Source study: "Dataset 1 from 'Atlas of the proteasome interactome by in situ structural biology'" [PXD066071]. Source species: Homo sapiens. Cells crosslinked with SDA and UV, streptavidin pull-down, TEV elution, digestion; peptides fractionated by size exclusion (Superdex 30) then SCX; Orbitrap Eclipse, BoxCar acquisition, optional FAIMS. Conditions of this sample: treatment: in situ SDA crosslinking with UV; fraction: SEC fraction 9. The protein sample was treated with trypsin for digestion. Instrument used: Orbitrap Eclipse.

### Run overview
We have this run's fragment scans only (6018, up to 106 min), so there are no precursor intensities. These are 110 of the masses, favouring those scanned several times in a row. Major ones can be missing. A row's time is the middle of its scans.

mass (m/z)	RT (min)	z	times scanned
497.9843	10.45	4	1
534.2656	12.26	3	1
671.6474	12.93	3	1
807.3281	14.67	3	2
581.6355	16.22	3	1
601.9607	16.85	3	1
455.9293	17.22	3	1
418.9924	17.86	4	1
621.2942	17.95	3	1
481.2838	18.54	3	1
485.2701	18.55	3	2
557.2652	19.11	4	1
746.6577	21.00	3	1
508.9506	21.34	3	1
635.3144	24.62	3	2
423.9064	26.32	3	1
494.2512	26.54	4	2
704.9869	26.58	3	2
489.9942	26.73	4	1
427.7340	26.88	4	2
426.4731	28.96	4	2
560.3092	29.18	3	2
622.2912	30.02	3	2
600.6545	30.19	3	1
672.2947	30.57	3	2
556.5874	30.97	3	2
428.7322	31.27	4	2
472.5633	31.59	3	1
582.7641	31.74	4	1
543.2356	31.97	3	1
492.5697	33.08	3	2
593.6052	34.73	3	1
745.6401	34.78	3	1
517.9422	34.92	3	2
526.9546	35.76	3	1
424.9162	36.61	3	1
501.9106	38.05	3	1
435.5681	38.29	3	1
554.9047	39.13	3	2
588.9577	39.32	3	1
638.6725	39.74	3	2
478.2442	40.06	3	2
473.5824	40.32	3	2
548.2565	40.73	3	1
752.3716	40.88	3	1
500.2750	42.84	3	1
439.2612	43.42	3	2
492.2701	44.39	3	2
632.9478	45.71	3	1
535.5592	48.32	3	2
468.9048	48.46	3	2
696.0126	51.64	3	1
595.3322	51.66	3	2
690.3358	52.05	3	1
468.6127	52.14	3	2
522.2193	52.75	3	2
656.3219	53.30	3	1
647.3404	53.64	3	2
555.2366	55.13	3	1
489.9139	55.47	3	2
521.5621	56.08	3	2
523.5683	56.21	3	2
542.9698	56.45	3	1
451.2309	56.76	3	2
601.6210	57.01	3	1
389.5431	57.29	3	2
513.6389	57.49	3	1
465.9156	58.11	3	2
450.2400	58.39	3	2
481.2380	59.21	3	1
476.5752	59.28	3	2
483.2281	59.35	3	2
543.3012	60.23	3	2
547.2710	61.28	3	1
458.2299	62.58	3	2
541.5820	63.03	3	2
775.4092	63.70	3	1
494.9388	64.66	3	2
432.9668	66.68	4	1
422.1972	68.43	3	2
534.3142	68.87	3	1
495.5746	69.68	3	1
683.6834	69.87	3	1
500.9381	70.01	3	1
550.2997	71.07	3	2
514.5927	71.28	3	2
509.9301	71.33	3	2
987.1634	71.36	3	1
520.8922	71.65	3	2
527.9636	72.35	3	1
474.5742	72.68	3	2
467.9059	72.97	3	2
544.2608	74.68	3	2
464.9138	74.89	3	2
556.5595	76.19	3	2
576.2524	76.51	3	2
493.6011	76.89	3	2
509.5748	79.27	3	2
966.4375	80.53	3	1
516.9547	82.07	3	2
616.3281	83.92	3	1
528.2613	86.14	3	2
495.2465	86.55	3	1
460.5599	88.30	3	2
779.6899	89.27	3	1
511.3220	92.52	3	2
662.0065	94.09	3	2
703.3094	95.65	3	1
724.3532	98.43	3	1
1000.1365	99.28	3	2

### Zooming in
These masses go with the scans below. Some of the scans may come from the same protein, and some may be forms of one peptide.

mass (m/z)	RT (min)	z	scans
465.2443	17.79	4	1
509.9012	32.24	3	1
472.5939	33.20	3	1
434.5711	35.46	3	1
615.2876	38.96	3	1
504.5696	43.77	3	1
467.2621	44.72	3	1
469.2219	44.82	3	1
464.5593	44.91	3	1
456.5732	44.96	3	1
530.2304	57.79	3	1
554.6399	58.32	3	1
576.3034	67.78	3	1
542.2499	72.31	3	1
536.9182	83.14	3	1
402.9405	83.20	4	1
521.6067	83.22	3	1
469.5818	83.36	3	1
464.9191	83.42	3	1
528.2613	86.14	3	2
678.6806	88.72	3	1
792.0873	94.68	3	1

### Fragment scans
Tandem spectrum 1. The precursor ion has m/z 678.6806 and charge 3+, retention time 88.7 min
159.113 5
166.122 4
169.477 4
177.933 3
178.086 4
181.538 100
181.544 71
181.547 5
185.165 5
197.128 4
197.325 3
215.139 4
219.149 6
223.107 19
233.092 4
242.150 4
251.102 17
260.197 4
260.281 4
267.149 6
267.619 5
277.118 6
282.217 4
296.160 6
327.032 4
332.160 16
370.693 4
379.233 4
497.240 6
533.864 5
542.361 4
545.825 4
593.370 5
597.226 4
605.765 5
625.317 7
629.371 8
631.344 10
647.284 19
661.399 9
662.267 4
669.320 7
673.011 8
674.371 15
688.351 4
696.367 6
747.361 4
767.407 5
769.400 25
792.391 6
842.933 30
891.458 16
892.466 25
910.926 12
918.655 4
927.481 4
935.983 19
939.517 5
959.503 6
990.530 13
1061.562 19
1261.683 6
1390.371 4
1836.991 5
Likeliest peptide: YSVFFQ(+0.98)SLAVVEQEMKK (98%)
Marked peaks:
- 223.107: a2
- 233.092: b2-H2O
- 251.102: b2
- 332.160: b3-H2O
- 497.240: b4
- 631.344: y11²⁺
- 769.400: y13²⁺
- 792.391: y6
- 842.933: y14²⁺
- 891.458: y7
- 892.466: y15²⁺
- 935.983: y16²⁺
- 990.530: y8
- 1061.562: y9
- 1261.683: y11

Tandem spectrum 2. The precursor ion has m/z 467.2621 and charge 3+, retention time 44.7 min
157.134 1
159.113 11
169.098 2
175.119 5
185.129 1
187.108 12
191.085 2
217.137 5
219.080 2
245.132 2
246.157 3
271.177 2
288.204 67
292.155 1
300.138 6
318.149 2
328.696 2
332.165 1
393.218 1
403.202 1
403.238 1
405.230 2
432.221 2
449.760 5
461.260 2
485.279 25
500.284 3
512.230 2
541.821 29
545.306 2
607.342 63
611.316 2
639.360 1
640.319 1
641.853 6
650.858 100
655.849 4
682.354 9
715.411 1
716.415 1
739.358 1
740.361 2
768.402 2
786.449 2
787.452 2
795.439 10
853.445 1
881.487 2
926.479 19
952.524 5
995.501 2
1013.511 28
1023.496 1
Likeliest peptide: VSMIALERPDLR (99%)
Marked peaks:
- 157.134: int. IA-CO
- 159.113: a2
- 169.098: b2-H2O
- 175.119: y1
- 185.129: int. IA
- 187.108: b2
- 191.085: int. SM-CO
- 217.137: int. MI-CO
- 219.080: int. SM
- 245.132: int. MI
- 271.177: y2-NH3
- 288.204: y2
- 300.138: b3-H2O
- 318.149: b3
- 328.696: y5²⁺
- 332.165: int. SMI
- 393.218: y6²⁺
- 403.202: int. SMIA
- 405.230: y10³⁺
- 449.760: y7²⁺
- 461.260: precursor-H2O³⁺
- 485.279: y8²⁺
- 500.284: y4
- 541.821: y9²⁺
- 607.342: y10²⁺
- 639.360: y5-NH3
- 641.853: y11-H2O²⁺
- 650.858: y11²⁺
- 768.402: y6-NH3
- 881.487: y7-NH3
- 952.524: y8-NH3

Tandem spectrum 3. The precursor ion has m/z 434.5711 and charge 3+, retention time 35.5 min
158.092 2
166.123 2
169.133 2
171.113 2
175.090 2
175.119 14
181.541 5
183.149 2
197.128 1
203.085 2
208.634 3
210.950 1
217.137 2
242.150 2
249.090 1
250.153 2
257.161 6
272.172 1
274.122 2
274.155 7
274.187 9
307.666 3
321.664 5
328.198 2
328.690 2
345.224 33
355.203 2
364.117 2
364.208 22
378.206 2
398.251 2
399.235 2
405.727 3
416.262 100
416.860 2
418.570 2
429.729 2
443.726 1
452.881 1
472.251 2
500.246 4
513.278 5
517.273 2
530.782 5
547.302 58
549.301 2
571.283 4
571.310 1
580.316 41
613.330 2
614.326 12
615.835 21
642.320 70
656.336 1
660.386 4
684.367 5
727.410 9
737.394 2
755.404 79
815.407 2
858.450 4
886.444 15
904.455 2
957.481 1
Likeliest peptide: AAVRDELMAAVR (99%)
Marked peaks:
- 158.092: y1-NH3
- 171.113: int. AV
- 175.090: int. MA-CO
- 175.119: y1
- 203.085: int. MA
- 208.634: y4²⁺
- 242.150: b3
- 257.161: y2-NH3
- 274.122: int. MAA
- 274.155: y5²⁺
- 274.187: y2
- 321.664: b6²⁺
- 328.198: y3-NH3
- 345.224: y3
- 378.206: b7²⁺
- 398.251: b4
- 399.235: y4-NH3
- 416.262: y4
- 443.726: b8²⁺
- 500.246: int. VRDE
- 513.278: b5
- 530.782: y9²⁺
- 547.302: y5
- 571.310: y10-H2O²⁺
- 580.316: y10²⁺
- 614.326: a6
- 615.835: y11²⁺
- 642.320: b6
- 660.386: y6
- 727.410: a7
- 737.394: b7-H2O
- 755.404: b7
- 858.450: a8
- 886.444: b8
- 904.455: y8
- 957.481: b9

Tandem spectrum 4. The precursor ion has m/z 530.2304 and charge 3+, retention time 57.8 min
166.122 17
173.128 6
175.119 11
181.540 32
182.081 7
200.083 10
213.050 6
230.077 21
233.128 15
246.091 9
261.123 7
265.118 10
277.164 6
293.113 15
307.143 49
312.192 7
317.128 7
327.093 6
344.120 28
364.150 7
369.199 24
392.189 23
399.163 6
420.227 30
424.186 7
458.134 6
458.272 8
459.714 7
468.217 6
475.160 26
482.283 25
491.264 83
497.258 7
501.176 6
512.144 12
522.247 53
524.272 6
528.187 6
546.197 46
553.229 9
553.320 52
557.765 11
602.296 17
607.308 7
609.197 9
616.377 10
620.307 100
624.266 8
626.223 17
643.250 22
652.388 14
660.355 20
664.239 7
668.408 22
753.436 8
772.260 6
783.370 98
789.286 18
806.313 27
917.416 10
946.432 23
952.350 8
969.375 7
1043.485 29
Likeliest peptide: DNNMAPYYEALC(+57.02)K (99%)
Marked peaks:
- 213.050: b2-NH3
- 230.077: b2
- 233.128: int. PY-CO
- 246.091: int. NM
- 261.123: int. PY
- 265.118: int. YE-CO
- 293.113: int. YE
- 307.143: y2
- 317.128: int. NMA
- 327.093: b3-NH3
- 344.120: b3
- 364.150: int. YEA
- 392.189: y6²⁺
- 420.227: y3
- 424.186: int. PYY
- 458.134: b4-NH3
- 475.160: b4
- 491.264: y4
- 522.247: y8²⁺
- 528.187: b5-H2O
- 546.197: b5
- 553.229: int. PYYE
- 557.765: y9²⁺
- 602.296: y5-H2O
- 620.307: y5
- 624.266: int. PYYEA
- 626.223: b6-NH3
- 643.250: b6
- 783.370: y6
- 789.286: b7-NH3
- 806.313: b7
- 946.432: y7
- 952.350: b8-NH3
- 969.375: b8
- 1043.485: y8

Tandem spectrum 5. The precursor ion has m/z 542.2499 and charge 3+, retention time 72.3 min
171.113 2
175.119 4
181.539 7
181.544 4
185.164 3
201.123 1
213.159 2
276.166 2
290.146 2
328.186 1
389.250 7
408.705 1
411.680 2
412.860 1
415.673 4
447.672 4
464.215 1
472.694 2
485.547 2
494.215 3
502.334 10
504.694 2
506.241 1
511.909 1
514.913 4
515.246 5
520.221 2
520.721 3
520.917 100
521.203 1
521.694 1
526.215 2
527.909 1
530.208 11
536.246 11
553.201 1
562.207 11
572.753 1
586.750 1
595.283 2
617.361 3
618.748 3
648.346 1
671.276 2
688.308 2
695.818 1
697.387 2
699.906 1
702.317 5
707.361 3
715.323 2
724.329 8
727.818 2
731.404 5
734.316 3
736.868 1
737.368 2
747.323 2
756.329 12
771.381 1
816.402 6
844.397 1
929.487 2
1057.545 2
Likeliest peptide: IGLFYM(+15.99)DNDLITR + a calcium ion in place of two protons (+37.947 Da) (site open) (90%)
Marked peaks:
- 171.113: b2
- 175.119: y1
- 276.166: y2
- 389.250: y3
- 485.547: y11³⁺
- 502.334: y4
- 520.917: precursor-CH4SO³⁺
- 536.246: precursor-H2O³⁺
- 617.361: y5
- 671.276: y10²⁺
- 695.818: y11-CH4SO²⁺
- 724.329: y12-CH4SO²⁺
- 727.818: y11²⁺
- 731.404: y6
- 747.323: y12-H2O²⁺
- 756.329: y12²⁺

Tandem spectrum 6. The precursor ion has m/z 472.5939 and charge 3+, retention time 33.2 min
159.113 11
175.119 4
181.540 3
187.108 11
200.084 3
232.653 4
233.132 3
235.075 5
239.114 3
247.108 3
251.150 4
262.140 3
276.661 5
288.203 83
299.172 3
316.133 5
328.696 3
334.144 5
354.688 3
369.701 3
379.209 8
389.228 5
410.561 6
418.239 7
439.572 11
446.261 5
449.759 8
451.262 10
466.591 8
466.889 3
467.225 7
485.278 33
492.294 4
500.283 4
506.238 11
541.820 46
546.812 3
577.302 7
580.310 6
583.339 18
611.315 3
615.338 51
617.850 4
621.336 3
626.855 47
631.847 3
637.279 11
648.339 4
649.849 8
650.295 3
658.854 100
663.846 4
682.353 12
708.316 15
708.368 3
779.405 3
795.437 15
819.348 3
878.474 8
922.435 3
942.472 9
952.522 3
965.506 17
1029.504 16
Compared with scan 2, this peptide measures about 16.00 Da heavier. The peaks in common include that scan's b2, y1, y2, y4, y5²⁺, y7²⁺, y8²⁺ and y9²⁺. Moved by the same mass, divided by the ion's charge: scan 2's b3 to 334.144, y10²⁺ to 615.338, y10³⁺ to 410.561, y11²⁺ to 658.854.
Likeliest peptide: VSM(+15.99)IALERPDLR (99%)
Marked peaks:
- 159.113: a2
- 175.119: y1
- 187.108: b2
- 235.075: int. SM(+15.99)
- 288.203: y2
- 316.133: b3-H2O
- 328.696: y5²⁺
- 334.144: b3
- 410.561: y10³⁺
- 439.572: y11³⁺
- 449.759: y7²⁺
- 451.262: precursor-CH4SO³⁺
- 466.591: precursor-H2O³⁺
- 485.278: y8²⁺
- 500.283: y4
- 541.820: y9²⁺
- 583.339: y10-CH4SO²⁺
- 615.338: y10²⁺
- 621.336: b11²⁺
- 626.855: y11-CH4SO²⁺
- 649.849: y11-H2O²⁺
- 658.854: y11²⁺
- 952.522: y8-NH3

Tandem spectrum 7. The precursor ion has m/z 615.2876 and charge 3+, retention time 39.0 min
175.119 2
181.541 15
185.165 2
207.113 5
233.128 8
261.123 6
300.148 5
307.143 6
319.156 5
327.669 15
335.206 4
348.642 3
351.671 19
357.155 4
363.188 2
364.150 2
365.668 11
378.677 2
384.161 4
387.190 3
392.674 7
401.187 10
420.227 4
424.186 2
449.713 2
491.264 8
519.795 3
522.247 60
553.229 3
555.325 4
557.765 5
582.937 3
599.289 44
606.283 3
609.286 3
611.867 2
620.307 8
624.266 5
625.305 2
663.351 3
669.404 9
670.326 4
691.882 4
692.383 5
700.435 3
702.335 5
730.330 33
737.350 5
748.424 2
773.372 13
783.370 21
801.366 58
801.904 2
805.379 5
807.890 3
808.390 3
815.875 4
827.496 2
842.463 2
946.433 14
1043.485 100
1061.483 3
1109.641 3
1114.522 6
Relative to scan 4, the neutral mass is about 255.17 Da heavier. Shared peaks include scan 4's y3, y4, y5, y6, y7, y8, y8²⁺ and y9²⁺. Shifted by that mass: that scan's b3 to 599.289 (b5 here), b4 to 730.330 (b6 here), b5 to 801.366 (b7 here), b7 to 1061.483 (b9 here).
Likeliest peptide: VRDNNMAPYYEALC(+57.02)K (99%)
Marked peaks:
- 233.128: int. PY-CO
- 261.123: int. PY
- 300.148: b5²⁺
- 307.143: y2
- 357.155: b6-NH3²⁺
- 364.150: int. YEA
- 365.668: b6²⁺
- 392.674: b7-NH3²⁺
- 401.187: b7²⁺
- 420.227: y3
- 424.186: int. PYY
- 449.713: b8²⁺
- 491.264: y4
- 522.247: y8²⁺
- 553.229: int. PYYE
- 557.765: y9²⁺
- 599.289: b5
- 609.286: precursor-H2O³⁺
- 620.307: y5
- 624.266: int. PYYEA
- 702.335: a6
- 730.330: b6
- 737.350: int. PYYEAL
- 773.372: a7
- 783.370: y6
- 801.366: b7
- 946.433: y7
- 1043.485: y8
- 1061.483: b9
- 1114.522: y9

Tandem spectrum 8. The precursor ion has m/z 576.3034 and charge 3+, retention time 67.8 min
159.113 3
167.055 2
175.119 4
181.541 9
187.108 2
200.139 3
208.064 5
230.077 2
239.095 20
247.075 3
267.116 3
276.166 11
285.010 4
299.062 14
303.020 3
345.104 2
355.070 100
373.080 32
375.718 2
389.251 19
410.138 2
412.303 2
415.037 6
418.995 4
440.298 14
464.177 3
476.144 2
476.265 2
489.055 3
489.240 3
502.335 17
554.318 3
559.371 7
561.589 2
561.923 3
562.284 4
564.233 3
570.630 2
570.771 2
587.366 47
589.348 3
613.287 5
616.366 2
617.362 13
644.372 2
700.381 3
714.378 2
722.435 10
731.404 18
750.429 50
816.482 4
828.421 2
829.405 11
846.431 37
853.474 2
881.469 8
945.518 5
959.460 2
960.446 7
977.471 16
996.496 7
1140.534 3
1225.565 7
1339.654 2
Compared with scan 5, this peptide measures about 102.16 Da heavier. Shared peaks include scan 5's y1, y2, y3, y4, y5 and y6.
Likeliest peptide: RIGLFYMDNDLITR (99%)
Marked peaks:
- 175.119: y1
- 230.077: int. DN
- 247.075: int. MD
- 276.166: y2
- 345.104: int. DND
- 375.718: b6²⁺
- 389.251: y3
- 410.138: int. YMD
- 412.303: a4
- 440.298: b4
- 476.144: int. MDND
- 489.240: y8²⁺
- 502.335: y4
- 559.371: a5
- 570.630: precursor-NH3³⁺
- 570.771: y9²⁺
- 587.366: b5
- 613.287: b10²⁺
- 617.362: y5
- 714.378: y6-NH3
- 722.435: a6
- 731.404: y6
- 750.429: b6
- 828.421: y7-H2O
- 829.405: y7-NH3
- 846.431: y7
- 853.474: a7
- 881.469: b7
- 959.460: y8-H2O
- 960.446: y8-NH3
- 977.471: y8
- 996.496: b8
- 1140.534: y9
- 1225.565: b10

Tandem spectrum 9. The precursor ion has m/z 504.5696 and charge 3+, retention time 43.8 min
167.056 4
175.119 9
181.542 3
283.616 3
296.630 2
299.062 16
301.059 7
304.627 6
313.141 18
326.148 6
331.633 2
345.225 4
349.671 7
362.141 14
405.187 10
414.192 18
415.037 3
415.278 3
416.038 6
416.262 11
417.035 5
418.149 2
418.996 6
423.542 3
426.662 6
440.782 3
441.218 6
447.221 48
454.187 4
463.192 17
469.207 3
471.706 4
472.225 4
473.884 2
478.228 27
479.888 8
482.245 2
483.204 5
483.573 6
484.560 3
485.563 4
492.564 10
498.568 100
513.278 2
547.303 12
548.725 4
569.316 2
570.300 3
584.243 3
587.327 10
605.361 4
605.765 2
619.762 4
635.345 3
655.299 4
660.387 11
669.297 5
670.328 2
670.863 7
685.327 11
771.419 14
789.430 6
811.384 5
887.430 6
Relative to scan 3, the neutral mass is about 210.00 Da heavier. Recurring here: scan 3's y1, y3, y4, y5 and y6. Shifted by that mass, divided by the ion's charge: scan 3's b6²⁺ to 426.662 (b8²⁺ here), b7²⁺ to 483.204 (b9²⁺ here), b8²⁺ to 548.725 (b10²⁺ here).
Likeliest peptide: GDAAVRDELMAAVR + a calcium ion in place of two protons (+37.947 Da) (site open) (90%)
Marked peaks:
- 175.119: y1
- 345.225: y3
- 405.187: y7-H2O²⁺
- 416.262: y4
- 418.149: b8-NH3²⁺
- 423.542: y11³⁺
- 426.662: b8²⁺
- 447.221: y12³⁺
- 463.192: y8-NH3²⁺
- 471.706: y8²⁺
- 483.204: b9²⁺
- 485.563: y13³⁺
- 498.568: precursor-H2O³⁺
- 547.303: y5
- 548.725: b10²⁺
- 570.300: b6
- 584.243: b11²⁺
- 619.762: b12²⁺
- 660.387: y6
- 669.297: b13²⁺
- 670.328: y12²⁺
- 685.327: b7

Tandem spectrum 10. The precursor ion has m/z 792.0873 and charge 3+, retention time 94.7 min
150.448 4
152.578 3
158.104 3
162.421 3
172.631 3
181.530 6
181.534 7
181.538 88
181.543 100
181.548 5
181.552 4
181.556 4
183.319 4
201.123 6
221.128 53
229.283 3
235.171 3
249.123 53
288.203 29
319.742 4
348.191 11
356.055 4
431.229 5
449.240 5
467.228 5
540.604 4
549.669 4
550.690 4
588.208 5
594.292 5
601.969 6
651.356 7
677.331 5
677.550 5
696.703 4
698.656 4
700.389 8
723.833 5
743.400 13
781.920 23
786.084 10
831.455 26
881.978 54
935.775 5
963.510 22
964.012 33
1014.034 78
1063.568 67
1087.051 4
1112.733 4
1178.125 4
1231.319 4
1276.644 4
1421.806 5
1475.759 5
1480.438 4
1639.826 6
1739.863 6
Likeliest peptide: TFVTYTVYVSMIALERPDLR (90%)
Marked peaks:
- 201.123: int. VT
- 221.128: a2
- 249.123: b2
- 288.203: y2
- 348.191: b3
- 431.229: b4-H2O
- 449.240: b4
- 594.292: b5-H2O
- 700.389: y12²⁺
- 781.920: y13²⁺
- 786.084: precursor-H2O³⁺
- 831.455: y14²⁺
- 881.978: y15²⁺
- 963.510: y16²⁺
- 964.012: y16²⁺+i
- 1014.034: y17²⁺
- 1063.568: y18²⁺

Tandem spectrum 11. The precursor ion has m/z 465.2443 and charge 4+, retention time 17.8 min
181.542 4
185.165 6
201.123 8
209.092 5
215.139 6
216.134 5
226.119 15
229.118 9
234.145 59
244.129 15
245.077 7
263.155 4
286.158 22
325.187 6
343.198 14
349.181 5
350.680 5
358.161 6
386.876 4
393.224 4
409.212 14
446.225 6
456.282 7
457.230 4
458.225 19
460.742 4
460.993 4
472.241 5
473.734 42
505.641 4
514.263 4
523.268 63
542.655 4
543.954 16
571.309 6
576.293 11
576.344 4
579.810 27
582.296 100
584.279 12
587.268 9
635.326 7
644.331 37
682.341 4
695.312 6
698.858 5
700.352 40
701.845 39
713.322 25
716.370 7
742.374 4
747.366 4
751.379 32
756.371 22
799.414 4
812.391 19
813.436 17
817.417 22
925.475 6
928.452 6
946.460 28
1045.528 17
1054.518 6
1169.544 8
Likeliest peptide: IDKVN(+0.98)EIVETNRPDSK (99%)
Marked peaks:
- 201.123: a2
- 216.134: y2-H2O
- 229.118: b2
- 234.145: y2
- 244.129: int. DK
- 245.077: int. N(+0.98)E
- 286.158: b5²⁺
- 343.198: int. DKV
- 349.181: y9³⁺
- 350.680: b6²⁺
- 358.161: int. N(+0.98)EI
- 386.876: y10³⁺
- 409.212: y7²⁺
- 446.225: y4
- 456.282: b4
- 457.230: int. VN(+0.98)EI
- 458.225: int. DKVN(+0.98)
- 460.742: precursor-H2O⁴⁺
- 460.993: precursor-NH3⁴⁺
- 472.241: int. KVN(+0.98)E
- 473.734: y8²⁺
- 514.263: y9-H2O²⁺
- 523.268: y9²⁺
- 543.954: y14³⁺
- 571.309: b5
- 579.810: y10²⁺
- 582.296: y15³⁺
- 635.326: y11-H2O²⁺
- 644.331: y11²⁺
- 682.341: b6-H2O
- 700.352: b6
- 701.845: y12²⁺
- 716.370: y6
- 742.374: y13-H2O²⁺
- 751.379: y13²⁺
- 799.414: y7-H2O
- 813.436: b7
- 817.417: y7
- 928.452: y8-H2O
- 946.460: y8
- 1045.528: y9

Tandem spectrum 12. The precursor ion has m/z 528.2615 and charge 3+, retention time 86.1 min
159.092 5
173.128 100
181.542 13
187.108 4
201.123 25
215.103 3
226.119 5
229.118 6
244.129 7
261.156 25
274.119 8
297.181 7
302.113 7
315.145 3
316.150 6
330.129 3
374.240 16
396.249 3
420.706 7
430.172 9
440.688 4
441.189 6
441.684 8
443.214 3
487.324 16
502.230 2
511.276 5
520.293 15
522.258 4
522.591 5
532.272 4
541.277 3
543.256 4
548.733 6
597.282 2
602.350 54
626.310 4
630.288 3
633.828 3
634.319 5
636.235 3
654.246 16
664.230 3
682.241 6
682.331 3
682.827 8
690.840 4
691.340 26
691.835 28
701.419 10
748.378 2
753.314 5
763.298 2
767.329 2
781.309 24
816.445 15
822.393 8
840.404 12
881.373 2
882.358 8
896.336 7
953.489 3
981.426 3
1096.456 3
Likeliest peptide: SLDWQIDVDLLNK with an aluminium ion in place of three protons (+23.958 Da) (unlocalised) (90%)
Marked peaks:
- 159.092: Imm-W
- 173.128: a2
- 187.108: int. VD-CO
- 201.123: b2
- 215.103: int. VD
- 229.118: int. LD
- 244.129: y2-NH3
- 261.156: y2
- 274.119: int. DW-CO
- 302.113: int. DW
- 315.145: int. WQ
- 316.150: b3
- 374.240: y3
- 420.706: y7²⁺
- 430.172: int. DWQ
- 487.324: y4
- 502.230: b4
- 522.258: precursor-H2O³⁺
- 522.591: precursor-H2O³⁺+i
- 532.272: y9-H2O²⁺
- 541.277: y9²⁺
- 543.256: int. LDWQ
- 602.350: y5
- 630.288: b5
- 634.319: y10²⁺
- 682.827: y11-H2O²⁺
- 691.835: y11²⁺
- 701.419: y6
- 748.378: y12²⁺
- 822.393: y7-H2O
- 840.404: y7
- 882.358: b7
- 953.489: y8
- 981.426: b8
- 1096.456: b9

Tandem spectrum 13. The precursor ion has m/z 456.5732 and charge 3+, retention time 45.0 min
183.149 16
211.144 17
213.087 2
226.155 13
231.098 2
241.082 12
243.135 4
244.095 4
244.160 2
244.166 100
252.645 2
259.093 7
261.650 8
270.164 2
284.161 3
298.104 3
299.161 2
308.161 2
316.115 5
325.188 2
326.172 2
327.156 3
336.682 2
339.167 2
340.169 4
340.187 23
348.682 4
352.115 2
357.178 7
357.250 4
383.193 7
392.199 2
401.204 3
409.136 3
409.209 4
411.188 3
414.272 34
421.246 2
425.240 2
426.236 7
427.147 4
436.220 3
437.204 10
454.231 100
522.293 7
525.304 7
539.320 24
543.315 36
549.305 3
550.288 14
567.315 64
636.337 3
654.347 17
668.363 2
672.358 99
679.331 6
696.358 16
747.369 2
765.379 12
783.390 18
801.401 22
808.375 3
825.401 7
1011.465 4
Likeliest peptide: PLENLEEEGLPK (99%)
Marked peaks:
- 183.149: a2
- 211.144: b2
- 226.155: y2-H2O
- 231.098: int. EE-CO
- 241.082: int. EE-H2O
- 243.135: int. LE
- 244.095: int. EN
- 244.166: y2
- 259.093: int. EE
- 298.104: int. EEG-H2O
- 316.115: int. EEG
- 336.682: y6²⁺
- 339.167: int. LEN-H2O
- 340.187: b3
- 357.178: int. LEN
- 357.250: y3
- 392.199: y7-H2O²⁺
- 401.204: y7²⁺
- 414.272: y4
- 426.236: a4
- 436.220: b4-H2O
- 437.204: b4-NH3
- 454.231: b4
- 525.304: y5-H2O
- 539.320: a5
- 543.315: y5
- 549.305: b5-H2O
- 550.288: b5-NH3
- 567.315: b5
- 654.347: y6-H2O
- 668.363: a6
- 672.358: y6
- 679.331: b6-NH3
- 696.358: b6
- 783.390: y7-H2O
- 801.401: y7
- 808.375: b7-NH3
- 825.401: b7
- 1011.465: b9

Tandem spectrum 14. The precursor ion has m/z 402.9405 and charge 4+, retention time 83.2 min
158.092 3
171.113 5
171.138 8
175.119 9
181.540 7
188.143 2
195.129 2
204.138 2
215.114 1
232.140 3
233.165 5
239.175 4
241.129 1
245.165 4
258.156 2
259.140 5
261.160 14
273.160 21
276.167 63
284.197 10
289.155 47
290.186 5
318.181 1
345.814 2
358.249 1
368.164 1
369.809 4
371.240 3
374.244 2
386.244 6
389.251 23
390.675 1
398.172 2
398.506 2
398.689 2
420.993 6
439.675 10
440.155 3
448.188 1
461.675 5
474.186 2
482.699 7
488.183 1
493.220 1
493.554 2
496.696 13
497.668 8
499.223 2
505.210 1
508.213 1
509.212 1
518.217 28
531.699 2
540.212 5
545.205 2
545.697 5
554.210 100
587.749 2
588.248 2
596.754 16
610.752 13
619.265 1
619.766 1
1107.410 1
Relative to scan 5, the neutral mass is about 15.99 Da lighter. Recurring here: that scan's b2, y1, y2 and y3.
Likeliest peptide: IGLFYMDNDLITR with a calcium ion in place of two protons (+37.947 Da) (unlocalised) (90%)
Marked peaks:
- 158.092: y1-NH3
- 171.113: b2
- 175.119: y1
- 195.129: y3²⁺
- 258.156: y2-H2O
- 259.140: y2-NH3
- 276.167: y2
- 284.197: b3
- 318.181: int. GLF
- 371.240: y3-H2O
- 389.251: y3
- 508.213: y8²⁺
- 1107.410: b9

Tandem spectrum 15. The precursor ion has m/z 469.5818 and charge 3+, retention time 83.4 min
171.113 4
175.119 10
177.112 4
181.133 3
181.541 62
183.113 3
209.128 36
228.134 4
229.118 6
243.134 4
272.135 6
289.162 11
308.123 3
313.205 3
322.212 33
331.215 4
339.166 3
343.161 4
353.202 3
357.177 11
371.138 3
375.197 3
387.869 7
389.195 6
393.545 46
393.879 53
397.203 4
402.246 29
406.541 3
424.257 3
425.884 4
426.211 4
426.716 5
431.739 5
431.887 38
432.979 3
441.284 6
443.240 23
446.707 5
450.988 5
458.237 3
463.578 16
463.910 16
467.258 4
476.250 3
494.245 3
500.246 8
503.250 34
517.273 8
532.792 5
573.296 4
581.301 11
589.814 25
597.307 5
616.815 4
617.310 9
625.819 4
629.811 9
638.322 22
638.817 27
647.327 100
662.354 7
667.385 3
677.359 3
Likeliest peptide: LDNLVAILDINR with a calcium ion in place of two protons (+37.947 Da) (unlocalised) (90%)
Marked peaks:
- 175.119: y1
- 229.118: b2
- 272.135: y2-NH3
- 289.162: y2
- 343.161: b3
- 393.545: y10³⁺
- 393.879: y10³⁺+i
- 402.246: y3
- 426.716: y7²⁺
- 431.887: y11³⁺
- 463.578: precursor-H2O³⁺
- 463.910: precursor-NH3³⁺
- 476.250: y8²⁺
- 532.792: y9²⁺
- 581.301: y10-NH3²⁺
- 589.814: y10²⁺
- 638.322: y11-H2O²⁺
- 638.817: y11-NH3²⁺
- 647.327: y11²⁺

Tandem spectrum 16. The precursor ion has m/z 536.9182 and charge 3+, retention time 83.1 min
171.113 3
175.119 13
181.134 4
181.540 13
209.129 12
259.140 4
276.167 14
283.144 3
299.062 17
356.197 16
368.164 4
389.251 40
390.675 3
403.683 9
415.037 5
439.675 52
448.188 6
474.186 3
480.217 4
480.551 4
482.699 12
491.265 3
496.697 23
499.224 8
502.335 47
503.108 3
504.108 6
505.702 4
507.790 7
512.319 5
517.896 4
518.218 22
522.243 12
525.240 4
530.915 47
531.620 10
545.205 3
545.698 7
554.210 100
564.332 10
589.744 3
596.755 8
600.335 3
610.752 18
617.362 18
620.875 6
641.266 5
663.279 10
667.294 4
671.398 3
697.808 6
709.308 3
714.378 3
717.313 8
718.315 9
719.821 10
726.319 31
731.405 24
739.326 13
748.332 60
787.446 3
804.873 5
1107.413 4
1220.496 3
The same neutral mass as scan 14, at another charge and at about the same time. The peaks in common include scan 14's b2, b9, y1, y2 and y3.
Likeliest peptide: IGLFYMDNDLITR with a calcium ion in place of two protons (+37.947 Da); the site is not settled (90%)
Marked peaks:
- 171.113: b2
- 175.119: y1
- 259.140: y2-NH3
- 276.167: y2
- 389.251: y3
- 480.217: y11³⁺
- 480.551: y11³⁺+i
- 499.224: y12³⁺
- 502.335: y4
- 530.915: precursor-H2O³⁺
- 589.744: y9²⁺
- 600.335: y5-NH3
- 617.362: y5
- 663.279: y10²⁺
- 714.378: y6-NH3
- 719.821: y11²⁺
- 731.405: y6
- 739.326: y12-H2O²⁺
- 748.332: y12²⁺
- 804.873: precursor²⁺
- 1107.413: b9
- 1220.496: b10

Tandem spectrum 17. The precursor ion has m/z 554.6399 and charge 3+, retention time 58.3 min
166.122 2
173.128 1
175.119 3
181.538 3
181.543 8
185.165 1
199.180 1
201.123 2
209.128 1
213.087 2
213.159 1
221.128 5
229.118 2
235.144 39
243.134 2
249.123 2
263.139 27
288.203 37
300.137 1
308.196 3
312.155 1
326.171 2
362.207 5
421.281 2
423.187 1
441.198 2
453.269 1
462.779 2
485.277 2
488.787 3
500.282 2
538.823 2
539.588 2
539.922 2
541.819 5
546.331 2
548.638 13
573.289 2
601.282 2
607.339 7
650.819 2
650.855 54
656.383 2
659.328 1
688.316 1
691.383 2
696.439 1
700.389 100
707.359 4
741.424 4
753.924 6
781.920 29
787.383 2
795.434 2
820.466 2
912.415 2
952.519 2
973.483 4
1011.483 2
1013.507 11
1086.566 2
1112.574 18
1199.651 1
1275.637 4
Against scan 2, the neutral mass is about 262.13 Da heavier. The peaks in common include that scan's y1, y2, y4, y8²⁺, y9²⁺, y10²⁺ and y11²⁺.
Likeliest peptide: VYVSMIALERPDLR (99%)
Marked peaks:
- 175.119: y1
- 201.123: int. DL-CO
- 213.087: int. PD
- 229.118: int. DL
- 235.144: a2
- 243.134: int. LE
- 263.139: b2
- 288.203: y2
- 326.171: int. PDL
- 362.207: b3
- 485.277: y8²⁺
- 500.282: y4
- 541.819: y9²⁺
- 548.638: precursor-H2O³⁺
- 607.339: y10²⁺
- 650.855: y11²⁺
- 656.383: y5
- 691.383: y12-H2O²⁺
- 700.389: y12²⁺
- 781.920: y13²⁺
- 952.519: y8-NH3

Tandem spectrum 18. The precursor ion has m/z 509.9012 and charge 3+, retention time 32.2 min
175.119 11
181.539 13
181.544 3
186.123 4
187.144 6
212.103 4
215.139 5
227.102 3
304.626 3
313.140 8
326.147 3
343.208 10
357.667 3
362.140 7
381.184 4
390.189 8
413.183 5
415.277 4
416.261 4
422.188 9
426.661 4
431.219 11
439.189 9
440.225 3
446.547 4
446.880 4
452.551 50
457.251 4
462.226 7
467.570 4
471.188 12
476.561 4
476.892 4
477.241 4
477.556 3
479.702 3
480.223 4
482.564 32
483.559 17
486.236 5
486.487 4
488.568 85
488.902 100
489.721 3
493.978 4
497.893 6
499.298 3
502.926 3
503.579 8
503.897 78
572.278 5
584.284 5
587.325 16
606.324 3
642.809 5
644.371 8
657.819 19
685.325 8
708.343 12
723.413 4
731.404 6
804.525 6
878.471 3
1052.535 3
Likeliest peptide: none found

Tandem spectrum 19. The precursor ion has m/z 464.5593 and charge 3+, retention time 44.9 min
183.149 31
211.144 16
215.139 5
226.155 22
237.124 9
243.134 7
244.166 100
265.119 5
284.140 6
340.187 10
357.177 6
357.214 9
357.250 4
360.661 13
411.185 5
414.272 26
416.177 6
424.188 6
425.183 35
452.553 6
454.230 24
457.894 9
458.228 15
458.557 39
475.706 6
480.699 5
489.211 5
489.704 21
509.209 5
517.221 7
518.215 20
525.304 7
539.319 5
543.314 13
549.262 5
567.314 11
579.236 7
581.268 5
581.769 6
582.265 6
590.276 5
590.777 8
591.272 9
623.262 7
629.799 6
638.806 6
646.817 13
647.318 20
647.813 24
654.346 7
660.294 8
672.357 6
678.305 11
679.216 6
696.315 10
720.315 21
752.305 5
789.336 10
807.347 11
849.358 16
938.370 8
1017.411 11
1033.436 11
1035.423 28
Compared with scan 13, this peptide measures about 23.96 Da heavier. Recurring here: that scan's b3, b4, b5, y2, y3, y4, y5 and y6. Shifted by that mass: scan 13's b6 to 720.315, b7 to 849.358, b9 to 1035.423.
Likeliest peptide: PLENLEEEGLPK plus an aluminium ion in place of three protons (+23.958 Da), site not determined (90%)
Marked peaks:
- 183.149: a2
- 211.144: b2
- 215.139: int. LE-CO
- 226.155: y2-H2O
- 243.134: int. LE
- 244.166: y2
- 340.187: b3
- 357.177: int. LEN
- 357.250: y3
- 414.272: y4
- 454.230: b4
- 458.557: precursor-H2O³⁺
- 525.304: y5-H2O
- 539.319: a5
- 543.314: y5
- 567.314: b5
- 582.265: y10-H2O²⁺
- 591.272: y10²⁺
- 638.806: y11-H2O²⁺
- 647.813: y11²⁺
- 654.346: y6-H2O
- 672.357: y6
- 720.315: b6
- 807.347: y7-H2O
- 849.358: b7
- 1017.411: b9-H2O
- 1035.423: b9

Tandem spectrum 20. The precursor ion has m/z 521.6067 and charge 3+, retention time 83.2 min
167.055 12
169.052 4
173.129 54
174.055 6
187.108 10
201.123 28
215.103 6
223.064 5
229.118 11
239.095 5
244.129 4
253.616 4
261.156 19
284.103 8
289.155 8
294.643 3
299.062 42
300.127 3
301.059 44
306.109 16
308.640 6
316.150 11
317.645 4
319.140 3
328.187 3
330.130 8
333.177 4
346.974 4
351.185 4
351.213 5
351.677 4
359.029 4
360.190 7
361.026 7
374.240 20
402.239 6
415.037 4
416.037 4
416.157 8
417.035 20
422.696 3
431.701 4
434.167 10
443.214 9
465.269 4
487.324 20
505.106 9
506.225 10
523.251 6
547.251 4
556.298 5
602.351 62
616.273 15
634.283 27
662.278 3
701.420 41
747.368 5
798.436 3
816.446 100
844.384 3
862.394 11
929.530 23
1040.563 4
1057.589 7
Relative to scan 12, this peptide measures about 19.96 Da lighter. Recurring here: that scan's b2, b3, y2, y3, y4, y5 and y6. Shifted by that mass: scan 12's b7 to 862.394.
Likeliest peptide: SLDW(+3.99)QIDVDLLNK (90%)
Marked peaks:
- 173.129: a2
- 187.108: int. DV-CO
- 201.123: b2
- 215.103: int. DV
- 229.118: int. LD
- 244.129: y2-NH3
- 261.156: y2
- 306.109: int. DW(+3.99)
- 316.150: b3
- 319.140: int. W(+3.99)Q
- 328.187: int. IDV
- 330.130: int. DVD
- 351.213: y6²⁺
- 374.240: y3
- 434.167: int. DW(+3.99)Q
- 443.214: int. IDVD
- 465.269: y8²⁺
- 487.324: y4
- 506.225: b4
- 547.251: int. LDW(+3.99)Q
- 602.351: y5
- 616.273: b5-H2O
- 634.283: b5
- 701.420: y6
- 747.368: b6
- 798.436: y7-H2O
- 816.446: y7
- 844.384: b7-H2O
- 862.394: b7
- 929.530: y8
- 1040.563: y9-NH3
- 1057.589: y9

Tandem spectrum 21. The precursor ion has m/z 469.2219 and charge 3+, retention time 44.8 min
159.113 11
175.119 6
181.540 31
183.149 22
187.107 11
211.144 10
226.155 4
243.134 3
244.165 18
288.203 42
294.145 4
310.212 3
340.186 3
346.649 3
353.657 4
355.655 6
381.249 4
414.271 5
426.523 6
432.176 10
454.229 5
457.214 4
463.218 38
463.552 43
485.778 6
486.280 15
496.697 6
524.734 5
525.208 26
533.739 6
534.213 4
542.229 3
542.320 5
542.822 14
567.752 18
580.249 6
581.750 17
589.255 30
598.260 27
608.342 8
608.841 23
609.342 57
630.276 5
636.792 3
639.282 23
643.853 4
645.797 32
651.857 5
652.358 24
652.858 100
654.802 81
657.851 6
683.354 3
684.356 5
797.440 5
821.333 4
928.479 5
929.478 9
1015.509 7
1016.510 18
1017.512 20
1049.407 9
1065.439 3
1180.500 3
Relative to scan 13, this peptide measures about 37.95 Da heavier. Shared peaks include that scan's b2, b3, b4, y2 and y4. Moved by the same mass, divided by the ion's charge: that scan's b9 to 1049.407, y6²⁺ to 355.655.
Likeliest peptide: PLENLEEEGLPK plus a calcium ion in place of two protons (+37.947 Da), site not determined (90%)
Marked peaks:
- 183.149: a2
- 211.144: b2
- 226.155: y2-H2O
- 244.165: y2
- 340.186: b3
- 346.649: y6-H2O²⁺
- 355.655: y6²⁺
- 414.271: y4
- 454.229: b4
- 463.218: precursor-H2O³⁺
- 463.552: precursor-H2O³⁺+i
- 524.734: y9-H2O²⁺
- 533.739: y9²⁺
- 589.255: y10-H2O²⁺
- 598.260: y10²⁺
- 645.797: y11-H2O²⁺
- 654.802: y11²⁺
- 821.333: y7-H2O
- 1049.407: b9

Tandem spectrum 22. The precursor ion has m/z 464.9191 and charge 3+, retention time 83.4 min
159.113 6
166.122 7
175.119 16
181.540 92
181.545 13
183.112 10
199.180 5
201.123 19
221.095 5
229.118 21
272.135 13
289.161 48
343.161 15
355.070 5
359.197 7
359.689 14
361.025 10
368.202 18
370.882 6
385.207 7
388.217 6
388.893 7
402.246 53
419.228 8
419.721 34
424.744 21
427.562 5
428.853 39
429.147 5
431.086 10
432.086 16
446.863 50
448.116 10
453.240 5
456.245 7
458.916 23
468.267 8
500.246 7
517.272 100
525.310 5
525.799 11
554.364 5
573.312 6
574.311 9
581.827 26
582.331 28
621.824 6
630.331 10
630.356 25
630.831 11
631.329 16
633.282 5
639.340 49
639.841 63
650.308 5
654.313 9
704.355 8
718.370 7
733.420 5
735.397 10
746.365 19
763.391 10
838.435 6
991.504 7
Likeliest peptide: no reliable match

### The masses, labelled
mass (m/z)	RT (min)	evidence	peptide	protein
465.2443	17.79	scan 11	IDKVN(+0.98)EIVETNRPDSK	PSMD6
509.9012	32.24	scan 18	not assigned	-
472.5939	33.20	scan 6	VSM(+15.99)IALERPDLR	PSMD6
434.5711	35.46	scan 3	AAVRDELMAAVR	PSMD6
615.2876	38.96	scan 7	VRDNNMAPYYEALC(+57.02)K	PSMD6
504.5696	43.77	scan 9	GDAAVRDELMAAVR and a calcium ion in place of two protons (+37.947 Da), position not fixed by the fragments	PSMD6
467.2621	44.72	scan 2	VSMIALERPDLR	PSMD6
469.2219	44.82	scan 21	PLENLEEEGLPK + a calcium ion in place of two protons (+37.947 Da) (site open)	PSMD6
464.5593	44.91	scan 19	PLENLEEEGLPK + an aluminium ion in place of three protons (+23.958 Da) (site open)	PSMD6
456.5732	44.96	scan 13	PLENLEEEGLPK	PSMD6
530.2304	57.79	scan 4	DNNMAPYYEALC(+57.02)K	PSMD6
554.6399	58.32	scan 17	VYVSMIALERPDLR	PSMD6
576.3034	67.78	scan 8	RIGLFYMDNDLITR	PSMD6
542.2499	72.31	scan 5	IGLFYM(+15.99)DNDLITR, carrying a calcium ion in place of two protons (+37.947 Da) at an undetermined site	PSMD6
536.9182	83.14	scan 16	IGLFYMDNDLITR plus a calcium ion in place of two protons (+37.947 Da), site not determined	PSMD6
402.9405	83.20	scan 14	IGLFYMDNDLITR and a calcium ion in place of two protons (+37.947 Da), position not fixed by the fragments	PSMD6
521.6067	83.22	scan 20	SLDW(+3.99)QIDVDLLNK	PSMD6
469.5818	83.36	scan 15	LDNLVAILDINR and a calcium ion in place of two protons (+37.947 Da), position not fixed by the fragments	TKT
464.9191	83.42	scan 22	not assigned	-
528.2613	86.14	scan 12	SLDWQIDVDLLNK with an aluminium ion in place of three protons (+23.958 Da) (unlocalised)	PSMD6
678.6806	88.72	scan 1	YSVFFQ(+0.98)SLAVVEQEMKK	PSMD6
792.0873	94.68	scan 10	TFVTYTVYVSMIALERPDLR	PSMD6

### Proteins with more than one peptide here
- Scans 1, 2, 3, 4, 5, 6, 7, 8, 9, 10, 11, 12, 13, 14, 16, 17, 19, 20 and 21: 13 peptides of 26S proteasome non-ATPase regulatory subunit 6 (PSMD6, Q15008). These scans cover residues 2-13, 33-72, 146-159, 218-237, 268-284 and 347-362 of its 389 residues.